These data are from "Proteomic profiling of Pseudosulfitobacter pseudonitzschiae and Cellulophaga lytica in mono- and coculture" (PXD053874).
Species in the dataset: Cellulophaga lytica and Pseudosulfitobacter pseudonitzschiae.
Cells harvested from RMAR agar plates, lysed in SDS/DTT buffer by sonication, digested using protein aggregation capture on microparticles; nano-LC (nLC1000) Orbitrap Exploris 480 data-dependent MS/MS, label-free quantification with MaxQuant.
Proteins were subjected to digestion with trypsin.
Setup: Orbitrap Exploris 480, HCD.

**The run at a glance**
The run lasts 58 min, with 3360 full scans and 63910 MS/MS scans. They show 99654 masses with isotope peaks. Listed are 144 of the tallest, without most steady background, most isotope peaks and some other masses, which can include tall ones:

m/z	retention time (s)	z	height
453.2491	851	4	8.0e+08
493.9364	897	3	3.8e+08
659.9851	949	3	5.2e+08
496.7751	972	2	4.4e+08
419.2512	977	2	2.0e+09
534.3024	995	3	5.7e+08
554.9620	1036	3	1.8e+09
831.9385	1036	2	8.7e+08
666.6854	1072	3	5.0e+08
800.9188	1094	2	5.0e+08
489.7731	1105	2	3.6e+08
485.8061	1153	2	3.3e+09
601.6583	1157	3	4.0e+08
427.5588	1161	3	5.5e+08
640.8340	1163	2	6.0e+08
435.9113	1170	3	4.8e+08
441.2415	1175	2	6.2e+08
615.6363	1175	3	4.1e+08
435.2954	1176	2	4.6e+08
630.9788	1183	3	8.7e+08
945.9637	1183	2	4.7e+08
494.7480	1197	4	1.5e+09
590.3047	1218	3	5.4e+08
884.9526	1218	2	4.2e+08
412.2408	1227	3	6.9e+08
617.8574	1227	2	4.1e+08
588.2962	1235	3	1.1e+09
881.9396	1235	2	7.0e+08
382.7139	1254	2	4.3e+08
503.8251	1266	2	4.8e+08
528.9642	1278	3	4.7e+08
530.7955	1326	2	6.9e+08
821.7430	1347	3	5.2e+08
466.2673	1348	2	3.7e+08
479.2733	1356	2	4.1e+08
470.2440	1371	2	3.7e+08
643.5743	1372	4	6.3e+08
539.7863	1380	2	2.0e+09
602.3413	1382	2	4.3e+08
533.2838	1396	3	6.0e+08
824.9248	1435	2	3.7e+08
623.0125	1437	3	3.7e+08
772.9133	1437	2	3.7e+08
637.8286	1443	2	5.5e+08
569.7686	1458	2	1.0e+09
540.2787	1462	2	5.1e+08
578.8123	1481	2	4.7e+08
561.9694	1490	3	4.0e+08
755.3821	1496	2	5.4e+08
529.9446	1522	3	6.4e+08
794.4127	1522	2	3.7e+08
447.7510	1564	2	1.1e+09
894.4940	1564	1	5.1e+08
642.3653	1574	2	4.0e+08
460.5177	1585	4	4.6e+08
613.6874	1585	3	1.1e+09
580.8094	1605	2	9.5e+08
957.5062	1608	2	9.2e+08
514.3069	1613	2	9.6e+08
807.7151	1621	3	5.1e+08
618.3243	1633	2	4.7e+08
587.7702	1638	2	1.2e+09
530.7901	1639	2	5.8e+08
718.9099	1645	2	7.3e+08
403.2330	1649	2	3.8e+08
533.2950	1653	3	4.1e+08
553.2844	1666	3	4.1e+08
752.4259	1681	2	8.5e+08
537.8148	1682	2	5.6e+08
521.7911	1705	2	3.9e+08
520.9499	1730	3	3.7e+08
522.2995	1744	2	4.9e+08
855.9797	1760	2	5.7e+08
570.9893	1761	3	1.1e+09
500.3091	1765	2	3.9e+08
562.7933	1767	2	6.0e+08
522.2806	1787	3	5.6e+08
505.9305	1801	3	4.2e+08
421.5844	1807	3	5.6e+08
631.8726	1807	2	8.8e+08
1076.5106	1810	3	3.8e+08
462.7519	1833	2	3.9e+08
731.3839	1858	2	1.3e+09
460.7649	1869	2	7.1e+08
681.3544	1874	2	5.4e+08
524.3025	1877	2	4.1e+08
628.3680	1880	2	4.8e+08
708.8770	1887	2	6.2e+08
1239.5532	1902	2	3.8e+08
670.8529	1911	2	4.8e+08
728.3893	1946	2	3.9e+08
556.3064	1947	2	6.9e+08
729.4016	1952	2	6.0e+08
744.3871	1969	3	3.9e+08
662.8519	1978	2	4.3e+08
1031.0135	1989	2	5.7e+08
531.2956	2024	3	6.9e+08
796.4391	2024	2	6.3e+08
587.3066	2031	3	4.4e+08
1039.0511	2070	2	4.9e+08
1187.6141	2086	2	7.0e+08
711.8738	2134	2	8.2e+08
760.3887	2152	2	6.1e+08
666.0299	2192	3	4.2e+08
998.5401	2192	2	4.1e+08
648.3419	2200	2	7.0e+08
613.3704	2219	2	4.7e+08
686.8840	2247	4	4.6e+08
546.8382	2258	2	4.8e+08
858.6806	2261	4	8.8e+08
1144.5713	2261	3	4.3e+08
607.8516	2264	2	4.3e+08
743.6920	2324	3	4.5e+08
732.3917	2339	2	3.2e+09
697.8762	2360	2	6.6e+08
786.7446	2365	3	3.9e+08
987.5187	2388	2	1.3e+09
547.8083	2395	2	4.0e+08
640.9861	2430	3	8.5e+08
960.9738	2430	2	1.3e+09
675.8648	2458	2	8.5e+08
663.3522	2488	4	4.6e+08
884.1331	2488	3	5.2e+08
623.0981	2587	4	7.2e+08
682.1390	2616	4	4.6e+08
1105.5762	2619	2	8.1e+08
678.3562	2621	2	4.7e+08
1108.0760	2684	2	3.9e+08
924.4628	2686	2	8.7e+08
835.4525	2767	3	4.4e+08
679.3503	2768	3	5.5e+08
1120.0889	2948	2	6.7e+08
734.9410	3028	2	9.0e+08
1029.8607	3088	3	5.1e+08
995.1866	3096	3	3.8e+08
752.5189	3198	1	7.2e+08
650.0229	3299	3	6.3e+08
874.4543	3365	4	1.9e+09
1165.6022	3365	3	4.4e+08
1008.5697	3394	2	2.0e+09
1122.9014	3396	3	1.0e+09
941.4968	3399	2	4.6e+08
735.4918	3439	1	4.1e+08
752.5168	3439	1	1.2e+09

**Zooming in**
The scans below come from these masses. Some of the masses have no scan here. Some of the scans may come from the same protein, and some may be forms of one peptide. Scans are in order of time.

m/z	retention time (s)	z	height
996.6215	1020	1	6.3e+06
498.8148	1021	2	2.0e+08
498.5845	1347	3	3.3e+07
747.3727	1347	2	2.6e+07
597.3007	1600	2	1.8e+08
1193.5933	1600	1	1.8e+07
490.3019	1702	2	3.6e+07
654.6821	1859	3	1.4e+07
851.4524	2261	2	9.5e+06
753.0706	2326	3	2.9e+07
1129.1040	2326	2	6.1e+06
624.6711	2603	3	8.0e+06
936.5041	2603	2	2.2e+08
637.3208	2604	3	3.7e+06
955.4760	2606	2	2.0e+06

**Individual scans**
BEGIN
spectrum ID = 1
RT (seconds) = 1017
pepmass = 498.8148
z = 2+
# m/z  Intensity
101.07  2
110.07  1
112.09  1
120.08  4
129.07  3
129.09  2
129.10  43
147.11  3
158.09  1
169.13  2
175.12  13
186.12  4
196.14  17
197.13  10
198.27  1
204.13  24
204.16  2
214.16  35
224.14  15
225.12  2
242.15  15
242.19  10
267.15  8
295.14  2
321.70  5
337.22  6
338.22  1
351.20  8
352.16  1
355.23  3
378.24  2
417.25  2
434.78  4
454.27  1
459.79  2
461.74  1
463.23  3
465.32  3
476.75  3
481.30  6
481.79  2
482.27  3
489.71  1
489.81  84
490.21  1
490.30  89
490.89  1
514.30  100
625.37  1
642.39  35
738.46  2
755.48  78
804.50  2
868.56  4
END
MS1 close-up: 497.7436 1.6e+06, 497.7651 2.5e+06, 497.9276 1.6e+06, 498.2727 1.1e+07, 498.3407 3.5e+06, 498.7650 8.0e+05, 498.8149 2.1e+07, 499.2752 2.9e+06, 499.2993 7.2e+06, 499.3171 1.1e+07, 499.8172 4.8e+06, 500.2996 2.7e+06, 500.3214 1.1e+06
Peak identities: 175.12 is y1 +R | 417.25 is y3 +LE | 514.30 is y4 +P | 642.39 is y5 +K | 321.70 is y5^2 | 755.48 is y6 +L | 378.24 is y6^2 | 868.56 is y7 +I | 434.78 is y7^2 | 242.15 is b2 +QI | 355.23 is b3 +L | 158.09 is y1-NH3 | 625.37 is y5-NH3 | 738.46 is y6-NH3 | 224.14 is b2-H2O | 225.12 is b2-NH3 | 337.22 is b3-H2O | 465.32 is b4-H2O | 804.50 is b7-H2O | 101.07 is a1 | 214.16 is a2 | 489.81 is prec-H2O^2 | 490.30 is prec-NH3^2 | 242.19 is int(LK) | 112.09 is immonium R-NH3
Sequence: QILKPLER (99%)

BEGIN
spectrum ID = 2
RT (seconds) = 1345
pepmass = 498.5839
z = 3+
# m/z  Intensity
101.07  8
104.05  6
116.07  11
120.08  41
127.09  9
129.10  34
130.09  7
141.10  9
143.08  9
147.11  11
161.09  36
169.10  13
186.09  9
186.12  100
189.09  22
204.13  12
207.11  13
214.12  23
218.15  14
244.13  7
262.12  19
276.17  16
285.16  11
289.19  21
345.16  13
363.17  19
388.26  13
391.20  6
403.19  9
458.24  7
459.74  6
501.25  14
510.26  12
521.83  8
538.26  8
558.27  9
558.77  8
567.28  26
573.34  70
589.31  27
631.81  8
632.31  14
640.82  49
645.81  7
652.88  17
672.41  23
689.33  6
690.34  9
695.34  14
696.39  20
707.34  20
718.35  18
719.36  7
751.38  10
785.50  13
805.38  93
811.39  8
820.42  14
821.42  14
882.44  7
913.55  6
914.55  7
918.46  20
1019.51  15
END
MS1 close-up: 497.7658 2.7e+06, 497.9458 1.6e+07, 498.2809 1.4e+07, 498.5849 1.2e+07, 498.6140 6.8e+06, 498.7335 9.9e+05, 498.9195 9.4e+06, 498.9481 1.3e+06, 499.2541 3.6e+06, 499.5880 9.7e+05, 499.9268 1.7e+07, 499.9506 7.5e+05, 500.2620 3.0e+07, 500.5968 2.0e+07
Peak identities: 147.11 is y1 +K | 204.13 is y2 +G | 589.31 is y6 | 718.35 is y7 +E | 805.38 is y8 +S | 403.19 is y8^2 | 918.46 is y9 +I | 459.74 is y9^2 | 1019.51 is y10 +T | 510.26 is y10^2 | 567.28 is y11^2 +N | 640.82 is y12^2 +F | 214.12 is b2 +NV | 645.81 is b12^2 | 129.10 is y1-H2O | 130.09 is y1-NH3 | 458.24 is y4-NH3 | 501.25 is y10-H2O^2 | 558.77 is y11-NH3^2 | 631.81 is y12-H2O^2 | 632.31 is y12-NH3^2 | 558.27 is b5-H2O | 186.12 is a2 | 262.12 is int(FN) | 345.16 is int(FNT-H2O) | 363.17 is int(FNT) | 120.08 is immonium F
Sequence: NVFNTISEGGRDGK (99%)

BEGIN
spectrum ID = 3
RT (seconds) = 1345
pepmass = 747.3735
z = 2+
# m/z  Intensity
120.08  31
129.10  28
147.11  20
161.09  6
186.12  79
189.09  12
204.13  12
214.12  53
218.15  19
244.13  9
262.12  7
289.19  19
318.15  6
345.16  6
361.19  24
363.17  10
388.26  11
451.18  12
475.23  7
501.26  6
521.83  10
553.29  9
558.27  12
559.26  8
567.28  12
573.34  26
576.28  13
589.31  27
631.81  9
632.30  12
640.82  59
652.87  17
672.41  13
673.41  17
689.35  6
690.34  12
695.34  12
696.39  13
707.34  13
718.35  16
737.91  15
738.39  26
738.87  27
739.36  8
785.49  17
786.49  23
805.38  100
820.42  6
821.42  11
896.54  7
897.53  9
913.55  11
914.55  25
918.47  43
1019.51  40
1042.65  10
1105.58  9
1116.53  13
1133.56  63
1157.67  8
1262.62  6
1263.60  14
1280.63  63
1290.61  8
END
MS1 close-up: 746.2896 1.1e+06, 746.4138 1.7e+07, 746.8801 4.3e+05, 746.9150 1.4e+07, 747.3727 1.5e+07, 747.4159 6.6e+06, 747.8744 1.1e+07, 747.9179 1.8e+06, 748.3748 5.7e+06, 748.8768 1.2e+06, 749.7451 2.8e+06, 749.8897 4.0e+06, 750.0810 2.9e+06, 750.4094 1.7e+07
The same neutral mass as scan 2, in a different charge state and at about the same time. Recurring here: scan 2's y2, y6, y7, y8, y9, y10, y11^2 and y12^2.
Peak identities: 147.11 is y1 +K | 204.13 is y2 +G | 589.31 is y6 | 718.35 is y7 +E | 805.38 is y8 +S | 918.47 is y9 +I | 1019.51 is y10 +T | 1133.56 is y11 +N | 567.28 is y11^2 | 1280.63 is y12 +F | 640.82 is y12^2 | 214.12 is b2 +NV | 361.19 is b3 +F | 475.23 is b4 +N | 576.28 is b5 +T | 1290.61 is b12 | 129.10 is y1-H2O | 501.26 is y10-H2O^2 | 1116.53 is y11-NH3 | 1262.62 is y12-H2O | 1263.60 is y12-NH3 | 631.81 is y12-H2O^2 | 632.30 is y12-NH3^2 | 558.27 is b5-H2O | 559.26 is b5-NH3 | 186.12 is a2 | 262.12 is int(FN) | 345.16 is int(FNT-H2O) | 363.17 is int(FNT) | 120.08 is immonium F
Sequence: NVFNTISEGGRDGK (99%)

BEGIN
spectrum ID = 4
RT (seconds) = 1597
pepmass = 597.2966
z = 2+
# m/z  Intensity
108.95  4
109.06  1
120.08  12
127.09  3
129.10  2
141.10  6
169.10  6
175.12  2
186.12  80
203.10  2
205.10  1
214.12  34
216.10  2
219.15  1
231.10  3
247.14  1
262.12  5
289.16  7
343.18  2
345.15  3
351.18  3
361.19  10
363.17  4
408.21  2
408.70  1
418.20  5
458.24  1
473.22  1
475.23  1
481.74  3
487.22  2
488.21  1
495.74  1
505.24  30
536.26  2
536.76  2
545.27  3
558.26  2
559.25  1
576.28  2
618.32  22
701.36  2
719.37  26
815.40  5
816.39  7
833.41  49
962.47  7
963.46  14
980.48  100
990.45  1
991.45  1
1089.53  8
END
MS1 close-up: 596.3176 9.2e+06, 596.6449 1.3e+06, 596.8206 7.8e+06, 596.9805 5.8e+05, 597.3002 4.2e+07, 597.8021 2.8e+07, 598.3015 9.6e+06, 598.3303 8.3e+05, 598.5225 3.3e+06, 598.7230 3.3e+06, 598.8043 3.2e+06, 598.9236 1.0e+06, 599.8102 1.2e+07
Against scan 2, this peptide measures about 300.15 Da lighter. Shared peaks include that scan's b2. Moved by the same mass: scan 2's y6 to 289.16 (y3 here), y7 to 418.20 (y4 here), y8 to 505.24 (y5 here), y9 to 618.32 (y6 here), y10 to 719.37 (y7 here).
Peak identities: 175.12 is y1 +R | 289.16 is y3 +GG | 418.20 is y4 +E | 505.24 is y5 +S | 618.32 is y6 +I | 719.37 is y7 +T | 833.41 is y8 +N | 980.48 is y9 +F | 214.12 is b2 +NV | 361.19 is b3 +F | 475.23 is b4 +N | 576.28 is b5 +T | 487.22 is y5-H2O | 488.21 is y5-NH3 | 701.36 is y7-H2O | 351.18 is y7-H2O^2 | 815.40 is y8-H2O | 816.39 is y8-NH3 | 408.21 is y8-H2O^2 | 408.70 is y8-NH3^2 | 963.46 is y9-NH3 | 481.74 is y9-H2O^2 | 343.18 is b3-H2O | 558.26 is b5-H2O | 559.25 is b5-NH3 | 186.12 is a2 | 216.10 is int(NT) | 219.15 is int(VF-CO) | 247.14 is int(VF) | 262.12 is int(FN) | 345.15 is int(FNT-H2O) | 363.17 is int(FNT) | 120.08 is immonium F
Sequence: NVFNTISEGGR (90%)

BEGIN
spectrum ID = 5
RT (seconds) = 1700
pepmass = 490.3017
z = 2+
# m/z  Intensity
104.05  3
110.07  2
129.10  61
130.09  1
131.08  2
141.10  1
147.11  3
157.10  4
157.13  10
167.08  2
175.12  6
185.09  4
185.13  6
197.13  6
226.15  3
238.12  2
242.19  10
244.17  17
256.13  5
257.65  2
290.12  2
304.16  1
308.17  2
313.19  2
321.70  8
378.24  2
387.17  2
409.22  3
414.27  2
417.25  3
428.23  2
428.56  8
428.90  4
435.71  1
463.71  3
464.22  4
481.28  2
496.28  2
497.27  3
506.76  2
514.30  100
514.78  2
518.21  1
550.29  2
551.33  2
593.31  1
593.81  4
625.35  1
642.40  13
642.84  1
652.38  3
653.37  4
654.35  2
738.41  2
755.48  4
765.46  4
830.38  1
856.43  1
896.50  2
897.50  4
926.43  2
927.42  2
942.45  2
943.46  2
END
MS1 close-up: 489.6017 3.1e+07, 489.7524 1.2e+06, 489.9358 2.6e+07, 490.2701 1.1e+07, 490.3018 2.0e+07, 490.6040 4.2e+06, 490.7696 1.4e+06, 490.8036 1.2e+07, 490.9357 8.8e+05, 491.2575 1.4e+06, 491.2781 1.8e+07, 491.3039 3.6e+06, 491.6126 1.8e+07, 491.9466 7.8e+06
Against scan 1, this peptide measures about 17.03 Da lighter. Recurring here: that scan's y1, y3, y4, y5, y5^2, y6 and y6^2.
Peak identities: 175.12 is y1 +R | 304.16 is y2 +E | 417.25 is y3 +L | 514.30 is y4 +P | 257.65 is y4^2 | 642.40 is y5 +K | 321.70 is y5^2 | 755.48 is y6 +L | 378.24 is y6^2 | 496.28 is y4-H2O | 497.27 is y4-NH3 | 313.19 is y5-NH3^2 | 197.13 is a2 | 226.15 is int(KP) | 242.19 is int(LK)
Sequence: (-17.03)-QILKPLER (99%)
Apparently also in the isolation window: IAPSAMMLTHGIPK, 3+, precursor 489.60. Ions: 147.11 is y1 | 185.13 is b2 | 244.17 is y2 | 414.27 is y4 | 551.33 is y5 | 652.38 is y6 | 765.46 is y7 | 896.50 is y8

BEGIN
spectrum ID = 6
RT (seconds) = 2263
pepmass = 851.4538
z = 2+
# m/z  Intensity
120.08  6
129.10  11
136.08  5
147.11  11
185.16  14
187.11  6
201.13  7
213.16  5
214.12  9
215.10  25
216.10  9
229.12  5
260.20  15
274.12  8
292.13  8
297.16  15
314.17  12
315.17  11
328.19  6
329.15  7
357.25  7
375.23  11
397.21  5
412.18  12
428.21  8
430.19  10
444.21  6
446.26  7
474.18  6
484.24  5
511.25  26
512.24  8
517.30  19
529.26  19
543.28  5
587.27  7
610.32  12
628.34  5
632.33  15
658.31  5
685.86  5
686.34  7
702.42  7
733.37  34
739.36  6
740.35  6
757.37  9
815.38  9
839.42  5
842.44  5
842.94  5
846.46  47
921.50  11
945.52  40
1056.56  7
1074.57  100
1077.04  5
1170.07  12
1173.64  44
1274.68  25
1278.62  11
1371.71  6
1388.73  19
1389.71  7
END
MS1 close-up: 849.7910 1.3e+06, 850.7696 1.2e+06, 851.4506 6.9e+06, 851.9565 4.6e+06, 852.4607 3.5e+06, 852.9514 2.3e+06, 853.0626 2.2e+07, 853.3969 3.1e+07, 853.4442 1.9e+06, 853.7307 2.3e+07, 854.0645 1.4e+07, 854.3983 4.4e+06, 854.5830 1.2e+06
Peak identities: 147.11 is y1 +K | 260.20 is y2 +I | 375.23 is y3 +D | 446.26 is y4 +A | 517.30 is y5 +A | 632.33 is y6 +D | 733.37 is y7 +T | 846.46 is y8 +L | 945.52 is y9 +V | 1074.57 is y10 +E | 1173.64 is y11 +V | 1274.68 is y12 +T | 1388.73 is y13 +N | 215.10 is b2 +VD | 314.17 is b3 +V | 428.21 is b4 +N | 529.26 is b5 +T | 757.37 is b7 +VE | 129.10 is y1-H2O | 1056.56 is y10-H2O | 1371.71 is y13-NH3 | 685.86 is y13-H2O^2 | 511.25 is b5-H2O | 512.24 is b5-NH3 | 610.32 is b6-H2O | 739.36 is b7-H2O | 740.35 is b7-NH3 | 839.42 is b8-NH3 | 187.11 is a2 | 842.44 is prec-H2O^2 | 842.94 is prec-NH3^2 | 185.16 is int(VL-CO) | 201.13 is int(TV) | 213.16 is int(VL) | 214.12 is int(VN) | 216.10 is int(NT) | 229.12 is int(VE) | 297.16 is int(VNT-H2O) | 315.17 is int(VNT) | 329.15 is int(DVN) | 430.19 is int(DVNT) | 444.21 is int(NTVE)
Sequence: VDVNTVEVLTDAADIK (99%)

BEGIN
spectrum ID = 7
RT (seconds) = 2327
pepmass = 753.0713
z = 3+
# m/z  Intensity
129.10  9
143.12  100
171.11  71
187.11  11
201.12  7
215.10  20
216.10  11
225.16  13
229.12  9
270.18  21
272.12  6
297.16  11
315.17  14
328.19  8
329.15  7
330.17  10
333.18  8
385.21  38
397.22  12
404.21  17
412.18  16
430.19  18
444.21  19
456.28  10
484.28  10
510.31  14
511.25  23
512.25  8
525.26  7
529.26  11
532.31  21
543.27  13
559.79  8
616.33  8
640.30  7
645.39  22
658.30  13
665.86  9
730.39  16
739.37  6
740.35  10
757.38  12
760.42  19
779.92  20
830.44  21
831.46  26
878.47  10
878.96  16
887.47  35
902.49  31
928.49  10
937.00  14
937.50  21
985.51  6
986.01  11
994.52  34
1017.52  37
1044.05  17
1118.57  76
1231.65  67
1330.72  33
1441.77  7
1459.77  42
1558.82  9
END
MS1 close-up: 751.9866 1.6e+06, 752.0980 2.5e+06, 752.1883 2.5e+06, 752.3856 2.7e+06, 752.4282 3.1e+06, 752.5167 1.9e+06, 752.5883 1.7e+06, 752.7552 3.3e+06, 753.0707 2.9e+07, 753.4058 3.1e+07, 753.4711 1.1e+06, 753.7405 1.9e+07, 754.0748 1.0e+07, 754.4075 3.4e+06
Peak identities: 333.18 is y3 +GEK | 404.21 is y4 +A | 532.31 is y5 +K | 645.39 is y6 +I | 760.42 is y7 +D | 831.46 is y8 +A | 902.49 is y9 +A | 1017.52 is y10 +D | 1118.57 is y11 +T | 559.79 is y11^2 | 1231.65 is y12 +L | 616.33 is y12^2 | 1330.72 is y13 +V | 665.86 is y13^2 | 1459.77 is y14 +E | 730.39 is y14^2 | 779.92 is y15^2 +V | 830.44 is y16^2 +T | 887.47 is y17^2 +N | 937.00 is y18^2 +V | 994.52 is y19^2 +D | 1044.05 is y20^2 +V | 171.11 is b2 +GL | 270.18 is b3 +V | 385.21 is b4 +D | 484.28 is b5 +V | 129.10 is y1-H2O | 315.17 is y3-H2O | 878.96 is y17-NH3^2 | 928.49 is y18-NH3^2 | 985.51 is y19-H2O^2 | 986.01 is y19-NH3^2 | 143.12 is a2 | 456.28 is a5 | 187.11 is int(VD-CO) | 201.12 is int(TV) | 215.10 is int(VD) | 216.10 is int(NT) | 229.12 is int(VE) | 328.19 is int(LVD) | 329.15 is int(DVN) | 330.17 is int(TVE) | 430.19 is int(DVNT) | 444.21 is int(NTVE) | 937.50 is y18^2 iso1
Sequence: GLVDVNTVEVLTDAADIKAGEK (99%)

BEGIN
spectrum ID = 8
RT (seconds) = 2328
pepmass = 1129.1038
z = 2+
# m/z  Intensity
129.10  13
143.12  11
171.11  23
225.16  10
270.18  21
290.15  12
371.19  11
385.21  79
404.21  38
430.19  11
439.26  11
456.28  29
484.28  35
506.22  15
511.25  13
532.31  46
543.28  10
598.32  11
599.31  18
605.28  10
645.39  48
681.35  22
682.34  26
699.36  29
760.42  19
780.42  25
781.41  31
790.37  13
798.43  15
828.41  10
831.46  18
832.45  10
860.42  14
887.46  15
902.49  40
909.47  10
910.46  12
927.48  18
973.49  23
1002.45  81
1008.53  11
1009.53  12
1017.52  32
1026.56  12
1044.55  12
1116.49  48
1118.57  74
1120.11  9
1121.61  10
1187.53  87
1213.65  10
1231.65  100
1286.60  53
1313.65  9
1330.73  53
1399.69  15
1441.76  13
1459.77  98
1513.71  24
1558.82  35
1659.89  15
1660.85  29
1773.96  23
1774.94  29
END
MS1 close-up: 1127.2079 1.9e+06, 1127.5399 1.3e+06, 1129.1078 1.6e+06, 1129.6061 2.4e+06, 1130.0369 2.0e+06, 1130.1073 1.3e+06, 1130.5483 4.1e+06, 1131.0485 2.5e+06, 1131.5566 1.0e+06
Same neutral mass as scan 7, at another charge and at about the same time. Shared peaks include scan 7's y8, y9, y10, y11, y12, y13, y14 and y17^2.
Peak identities: 404.21 is y4 | 532.31 is y5 +K | 645.39 is y6 +I | 760.42 is y7 +D | 831.46 is y8 +A | 902.49 is y9 +A | 1017.52 is y10 +D | 1118.57 is y11 +T | 1231.65 is y12 +L | 1330.73 is y13 +V | 1459.77 is y14 +E | 1558.82 is y15 +V | 1659.89 is y16 +T | 887.46 is y17^2 +N | 171.11 is b2 +GL | 270.18 is b3 +V | 385.21 is b4 +D | 484.28 is b5 +V | 598.32 is b6 +N | 699.36 is b7 +T | 798.43 is b8 +V | 927.48 is b9 +E | 1026.56 is b10 +V | 129.10 is y1-H2O | 1213.65 is y12-H2O | 1441.76 is y14-H2O | 681.35 is b7-H2O | 682.34 is b7-NH3 | 780.42 is b8-H2O | 781.41 is b8-NH3 | 909.47 is b9-H2O | 910.46 is b9-NH3 | 1008.53 is b10-H2O | 1009.53 is b10-NH3 | 1121.61 is b11-H2O | 143.12 is a2 | 456.28 is a5 | 1120.11 is prec-H2O^2 | 371.19 is int(AADI) | 430.19 is int(DVNT)
Sequence: GLVDVNTVEVLTDAADIKAGEK (99%)

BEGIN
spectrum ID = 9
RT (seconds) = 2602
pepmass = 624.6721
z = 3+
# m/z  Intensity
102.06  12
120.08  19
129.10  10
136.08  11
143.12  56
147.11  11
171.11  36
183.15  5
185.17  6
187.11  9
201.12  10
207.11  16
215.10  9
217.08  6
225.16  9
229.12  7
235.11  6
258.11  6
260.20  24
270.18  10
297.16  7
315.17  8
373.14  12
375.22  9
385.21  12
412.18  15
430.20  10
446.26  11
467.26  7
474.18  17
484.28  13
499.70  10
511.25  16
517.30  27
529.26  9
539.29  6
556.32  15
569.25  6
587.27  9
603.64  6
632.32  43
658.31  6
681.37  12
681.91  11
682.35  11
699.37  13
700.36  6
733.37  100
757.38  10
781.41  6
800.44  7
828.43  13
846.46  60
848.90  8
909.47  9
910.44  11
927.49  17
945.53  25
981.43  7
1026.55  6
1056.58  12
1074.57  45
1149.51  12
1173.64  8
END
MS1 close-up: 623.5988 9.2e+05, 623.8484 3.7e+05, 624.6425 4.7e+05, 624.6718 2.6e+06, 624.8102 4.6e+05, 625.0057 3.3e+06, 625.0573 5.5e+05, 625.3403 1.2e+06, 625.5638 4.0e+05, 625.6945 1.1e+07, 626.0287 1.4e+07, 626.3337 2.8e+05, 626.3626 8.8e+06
Compared with scan 6, the neutral mass is about 170.10 Da heavier. Recurring here: that scan's y4, y5, y6, y7, y8, y9, y10 and y11. Shifted by that mass: that scan's b2 to 385.21 (b4 here), b3 to 484.28 (b5 here), b5 to 699.37 (b7 here).
Peak identities: 147.11 is y1 +K | 260.20 is y2 +I | 375.22 is y3 +D | 446.26 is y4 +A | 517.30 is y5 +A | 632.32 is y6 +D | 733.37 is y7 +T | 846.46 is y8 +L | 945.53 is y9 +V | 1074.57 is y10 +E | 1173.64 is y11 +V | 171.11 is b2 +GL | 270.18 is b3 +V | 385.21 is b4 +D | 484.28 is b5 +V | 699.37 is b7 +NT | 1026.55 is b10 +VEV | 129.10 is y1-H2O | 781.41 is b8-NH3 | 909.47 is b9-H2O | 143.12 is a2 | 187.11 is int(VD-CO) | 201.12 is int(TV) | 215.10 is int(VD) | 217.08 is int(TD) | 229.12 is int(VE) | 258.11 is int(DAA) | 297.16 is int(VNT-H2O) | 315.17 is int(VNT) | 373.14 is int(DAAD) | 430.20 is int(DVNT) | 102.06 is immonium E
Sequence: GLVDVNTVEVLTDAADIK (99%)

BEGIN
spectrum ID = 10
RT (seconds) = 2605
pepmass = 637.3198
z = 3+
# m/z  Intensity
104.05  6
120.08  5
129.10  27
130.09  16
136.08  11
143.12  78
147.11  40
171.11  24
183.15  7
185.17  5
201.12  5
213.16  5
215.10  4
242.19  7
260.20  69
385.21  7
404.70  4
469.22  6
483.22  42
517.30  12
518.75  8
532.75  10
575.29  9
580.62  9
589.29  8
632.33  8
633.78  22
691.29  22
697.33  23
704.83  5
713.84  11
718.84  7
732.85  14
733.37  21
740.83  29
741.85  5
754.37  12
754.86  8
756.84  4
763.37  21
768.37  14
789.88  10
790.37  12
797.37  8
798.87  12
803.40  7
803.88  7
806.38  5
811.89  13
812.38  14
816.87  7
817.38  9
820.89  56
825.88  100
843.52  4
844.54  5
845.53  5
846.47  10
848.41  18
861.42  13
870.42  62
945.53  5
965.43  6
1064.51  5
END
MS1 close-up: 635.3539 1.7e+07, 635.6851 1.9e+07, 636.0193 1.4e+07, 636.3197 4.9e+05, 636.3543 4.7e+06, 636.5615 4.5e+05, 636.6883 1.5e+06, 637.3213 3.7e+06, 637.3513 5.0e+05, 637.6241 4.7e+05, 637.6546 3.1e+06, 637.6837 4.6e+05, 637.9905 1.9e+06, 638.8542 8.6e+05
Compared with scan 9, this peptide measures about 37.94 Da heavier. Recurring here: scan 9's b4, y1, y2, y5, y6, y7, y8 and y9. Shifted by that mass: scan 9's b10 to 1064.51.
Peak identities: 147.11 is y1 +K | 260.20 is y2 +I | 517.30 is y5 +AAD | 632.33 is y6 +D | 733.37 is y7 +T | 846.47 is y8 +L | 945.53 is y9 +V | 713.84 is y13^2 | 763.37 is y14^2 +V | 820.89 is y15^2 +D | 870.42 is y16^2 +V | 580.62 is y16^3 | 171.11 is b2 +GL | 385.21 is b4 +VD | 965.43 is b9 | 1064.51 is b10 +V | 129.10 is y1-H2O | 130.09 is y1-NH3 | 704.83 is y13-H2O^2 | 754.37 is y14-H2O^2 | 754.86 is y14-NH3^2 | 811.89 is y15-H2O^2 | 812.38 is y15-NH3^2 | 861.42 is y16-H2O^2 | 143.12 is a2 | 242.19 is a3 | 185.17 is int(LV-CO) | 201.12 is int(TV) | 213.16 is int(LV) | 215.10 is int(VD)
Sequence: GLVDVNTVEVLTDAADIK, carrying a calcium ion in place of two protons (+37.947 Da) at an undetermined site (90%)

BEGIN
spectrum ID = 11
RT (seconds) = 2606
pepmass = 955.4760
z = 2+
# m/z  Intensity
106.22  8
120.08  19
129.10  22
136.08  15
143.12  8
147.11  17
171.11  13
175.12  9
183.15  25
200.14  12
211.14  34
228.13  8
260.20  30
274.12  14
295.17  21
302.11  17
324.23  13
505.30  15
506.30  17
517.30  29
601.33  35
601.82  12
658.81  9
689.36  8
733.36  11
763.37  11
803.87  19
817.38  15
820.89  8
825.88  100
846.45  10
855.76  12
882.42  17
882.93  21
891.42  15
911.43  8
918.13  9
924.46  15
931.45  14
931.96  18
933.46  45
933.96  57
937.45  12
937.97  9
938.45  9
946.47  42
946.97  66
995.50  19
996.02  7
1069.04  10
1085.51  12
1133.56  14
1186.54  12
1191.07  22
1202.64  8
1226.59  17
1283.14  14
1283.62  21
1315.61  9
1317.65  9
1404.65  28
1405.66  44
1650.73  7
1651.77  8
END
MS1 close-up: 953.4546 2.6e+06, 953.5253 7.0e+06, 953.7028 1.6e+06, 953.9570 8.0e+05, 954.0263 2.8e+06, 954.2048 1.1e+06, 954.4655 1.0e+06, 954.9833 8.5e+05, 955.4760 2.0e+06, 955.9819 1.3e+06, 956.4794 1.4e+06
Peak identities: 147.11 is y1 +K | 260.20 is y2 +I | 517.30 is y5 +AAD | 733.36 is y7 +TD | 846.45 is y8 +L | 763.37 is y14^2 | 820.89 is y15^2 +D | 171.11 is b2 +GL | 1650.73 is b16 | 129.10 is y1-H2O | 143.12 is a2 | 946.47 is prec-H2O^2 | 946.97 is prec-NH3^2
Sequence: GLVDVNTVEVLTDAADIK + a calcium ion in place of two protons (+37.947 Da) (site open) (40%)

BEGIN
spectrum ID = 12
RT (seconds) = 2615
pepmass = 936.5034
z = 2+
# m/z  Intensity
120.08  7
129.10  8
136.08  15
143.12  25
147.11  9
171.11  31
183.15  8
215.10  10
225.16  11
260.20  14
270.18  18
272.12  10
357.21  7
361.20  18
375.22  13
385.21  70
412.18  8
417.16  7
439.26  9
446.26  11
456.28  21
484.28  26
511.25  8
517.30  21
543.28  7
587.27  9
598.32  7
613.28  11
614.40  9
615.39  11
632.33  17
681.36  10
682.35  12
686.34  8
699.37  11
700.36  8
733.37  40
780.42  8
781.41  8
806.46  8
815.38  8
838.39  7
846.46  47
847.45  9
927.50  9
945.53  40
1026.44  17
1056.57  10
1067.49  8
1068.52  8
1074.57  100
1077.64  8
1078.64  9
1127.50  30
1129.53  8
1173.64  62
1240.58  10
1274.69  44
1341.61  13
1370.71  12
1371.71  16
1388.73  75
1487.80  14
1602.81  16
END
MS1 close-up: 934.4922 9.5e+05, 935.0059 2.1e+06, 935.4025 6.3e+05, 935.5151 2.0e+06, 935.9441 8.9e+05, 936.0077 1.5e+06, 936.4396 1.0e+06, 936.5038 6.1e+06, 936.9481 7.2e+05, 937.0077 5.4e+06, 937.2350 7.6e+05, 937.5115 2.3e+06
Same neutral mass as scan 9, in a different charge state and at about the same time. Shared peaks include scan 9's y4, y5, y6, y7, y8, y9, y10 and y11.
Peak identities: 147.11 is y1 +K | 260.20 is y2 +I | 375.22 is y3 +D | 446.26 is y4 +A | 517.30 is y5 +A | 632.33 is y6 +D | 733.37 is y7 +T | 846.46 is y8 +L | 945.53 is y9 +V | 1074.57 is y10 +E | 1173.64 is y11 +V | 1274.69 is y12 +T | 1388.73 is y13 +N | 1487.80 is y14 +V | 1602.81 is y15 +D | 171.11 is b2 +GL | 270.18 is b3 +V | 385.21 is b4 +D | 484.28 is b5 +V | 598.32 is b6 +N | 699.37 is b7 +T | 129.10 is y1-H2O | 357.21 is y3-H2O | 1370.71 is y13-H2O | 1371.71 is y13-NH3 | 681.36 is b7-H2O | 682.35 is b7-NH3 | 780.42 is b8-H2O | 781.41 is b8-NH3 | 143.12 is a2 | 456.28 is a5 | 927.50 is prec-H2O^2 | 215.10 is int(VD)
Sequence: GLVDVNTVEVLTDAADIK (99%)

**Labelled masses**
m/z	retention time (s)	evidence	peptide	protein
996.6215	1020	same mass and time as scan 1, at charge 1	QILKPLER	Cytochrome c class I (F0RE99)
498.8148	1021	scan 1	QILKPLER	Cytochrome c class I (F0RE99)
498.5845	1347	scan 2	NVFNTISEGGRDGK	Cytochrome c class I (F0RE99)
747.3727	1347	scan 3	NVFNTISEGGRDGK	Cytochrome c class I (F0RE99)
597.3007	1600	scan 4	NVFNTISEGGR	Cytochrome c class I (F0RE99)
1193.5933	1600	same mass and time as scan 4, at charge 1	NVFNTISEGGR	Cytochrome c class I (F0RE99)
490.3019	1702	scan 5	(-17.03)-QILKPLER	Cytochrome c class I (F0RE99)
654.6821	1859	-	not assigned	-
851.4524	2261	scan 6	VDVNTVEVLTDAADIK	Cytochrome c class I (F0RE99)
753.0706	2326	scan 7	GLVDVNTVEVLTDAADIKAGEK	Cytochrome c class I (F0RE99)
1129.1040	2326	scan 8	GLVDVNTVEVLTDAADIKAGEK	Cytochrome c class I (F0RE99)
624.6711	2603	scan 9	GLVDVNTVEVLTDAADIK	Cytochrome c class I (F0RE99)
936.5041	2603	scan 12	GLVDVNTVEVLTDAADIK	Cytochrome c class I (F0RE99)
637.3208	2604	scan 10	GLVDVNTVEVLTDAADIK with a calcium ion in place of two protons (+37.947 Da); the site is not settled	Cytochrome c class I (F0RE99)
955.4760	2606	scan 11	GLVDVNTVEVLTDAADIK and a calcium ion in place of two protons (+37.947 Da), position not fixed by the fragments (only a guess)	Cytochrome c class I (F0RE99), if the peptide is right

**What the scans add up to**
- Scans 1, 2, 3, 4, 5, 6, 7, 8, 9, 10 and 12: 6 peptides of Cytochrome c class I (Celly_2052, F0RE99). These scans cover residues 179-200, 235-248 and 255-262 of its 295 residues. Scan 11 may belong here too.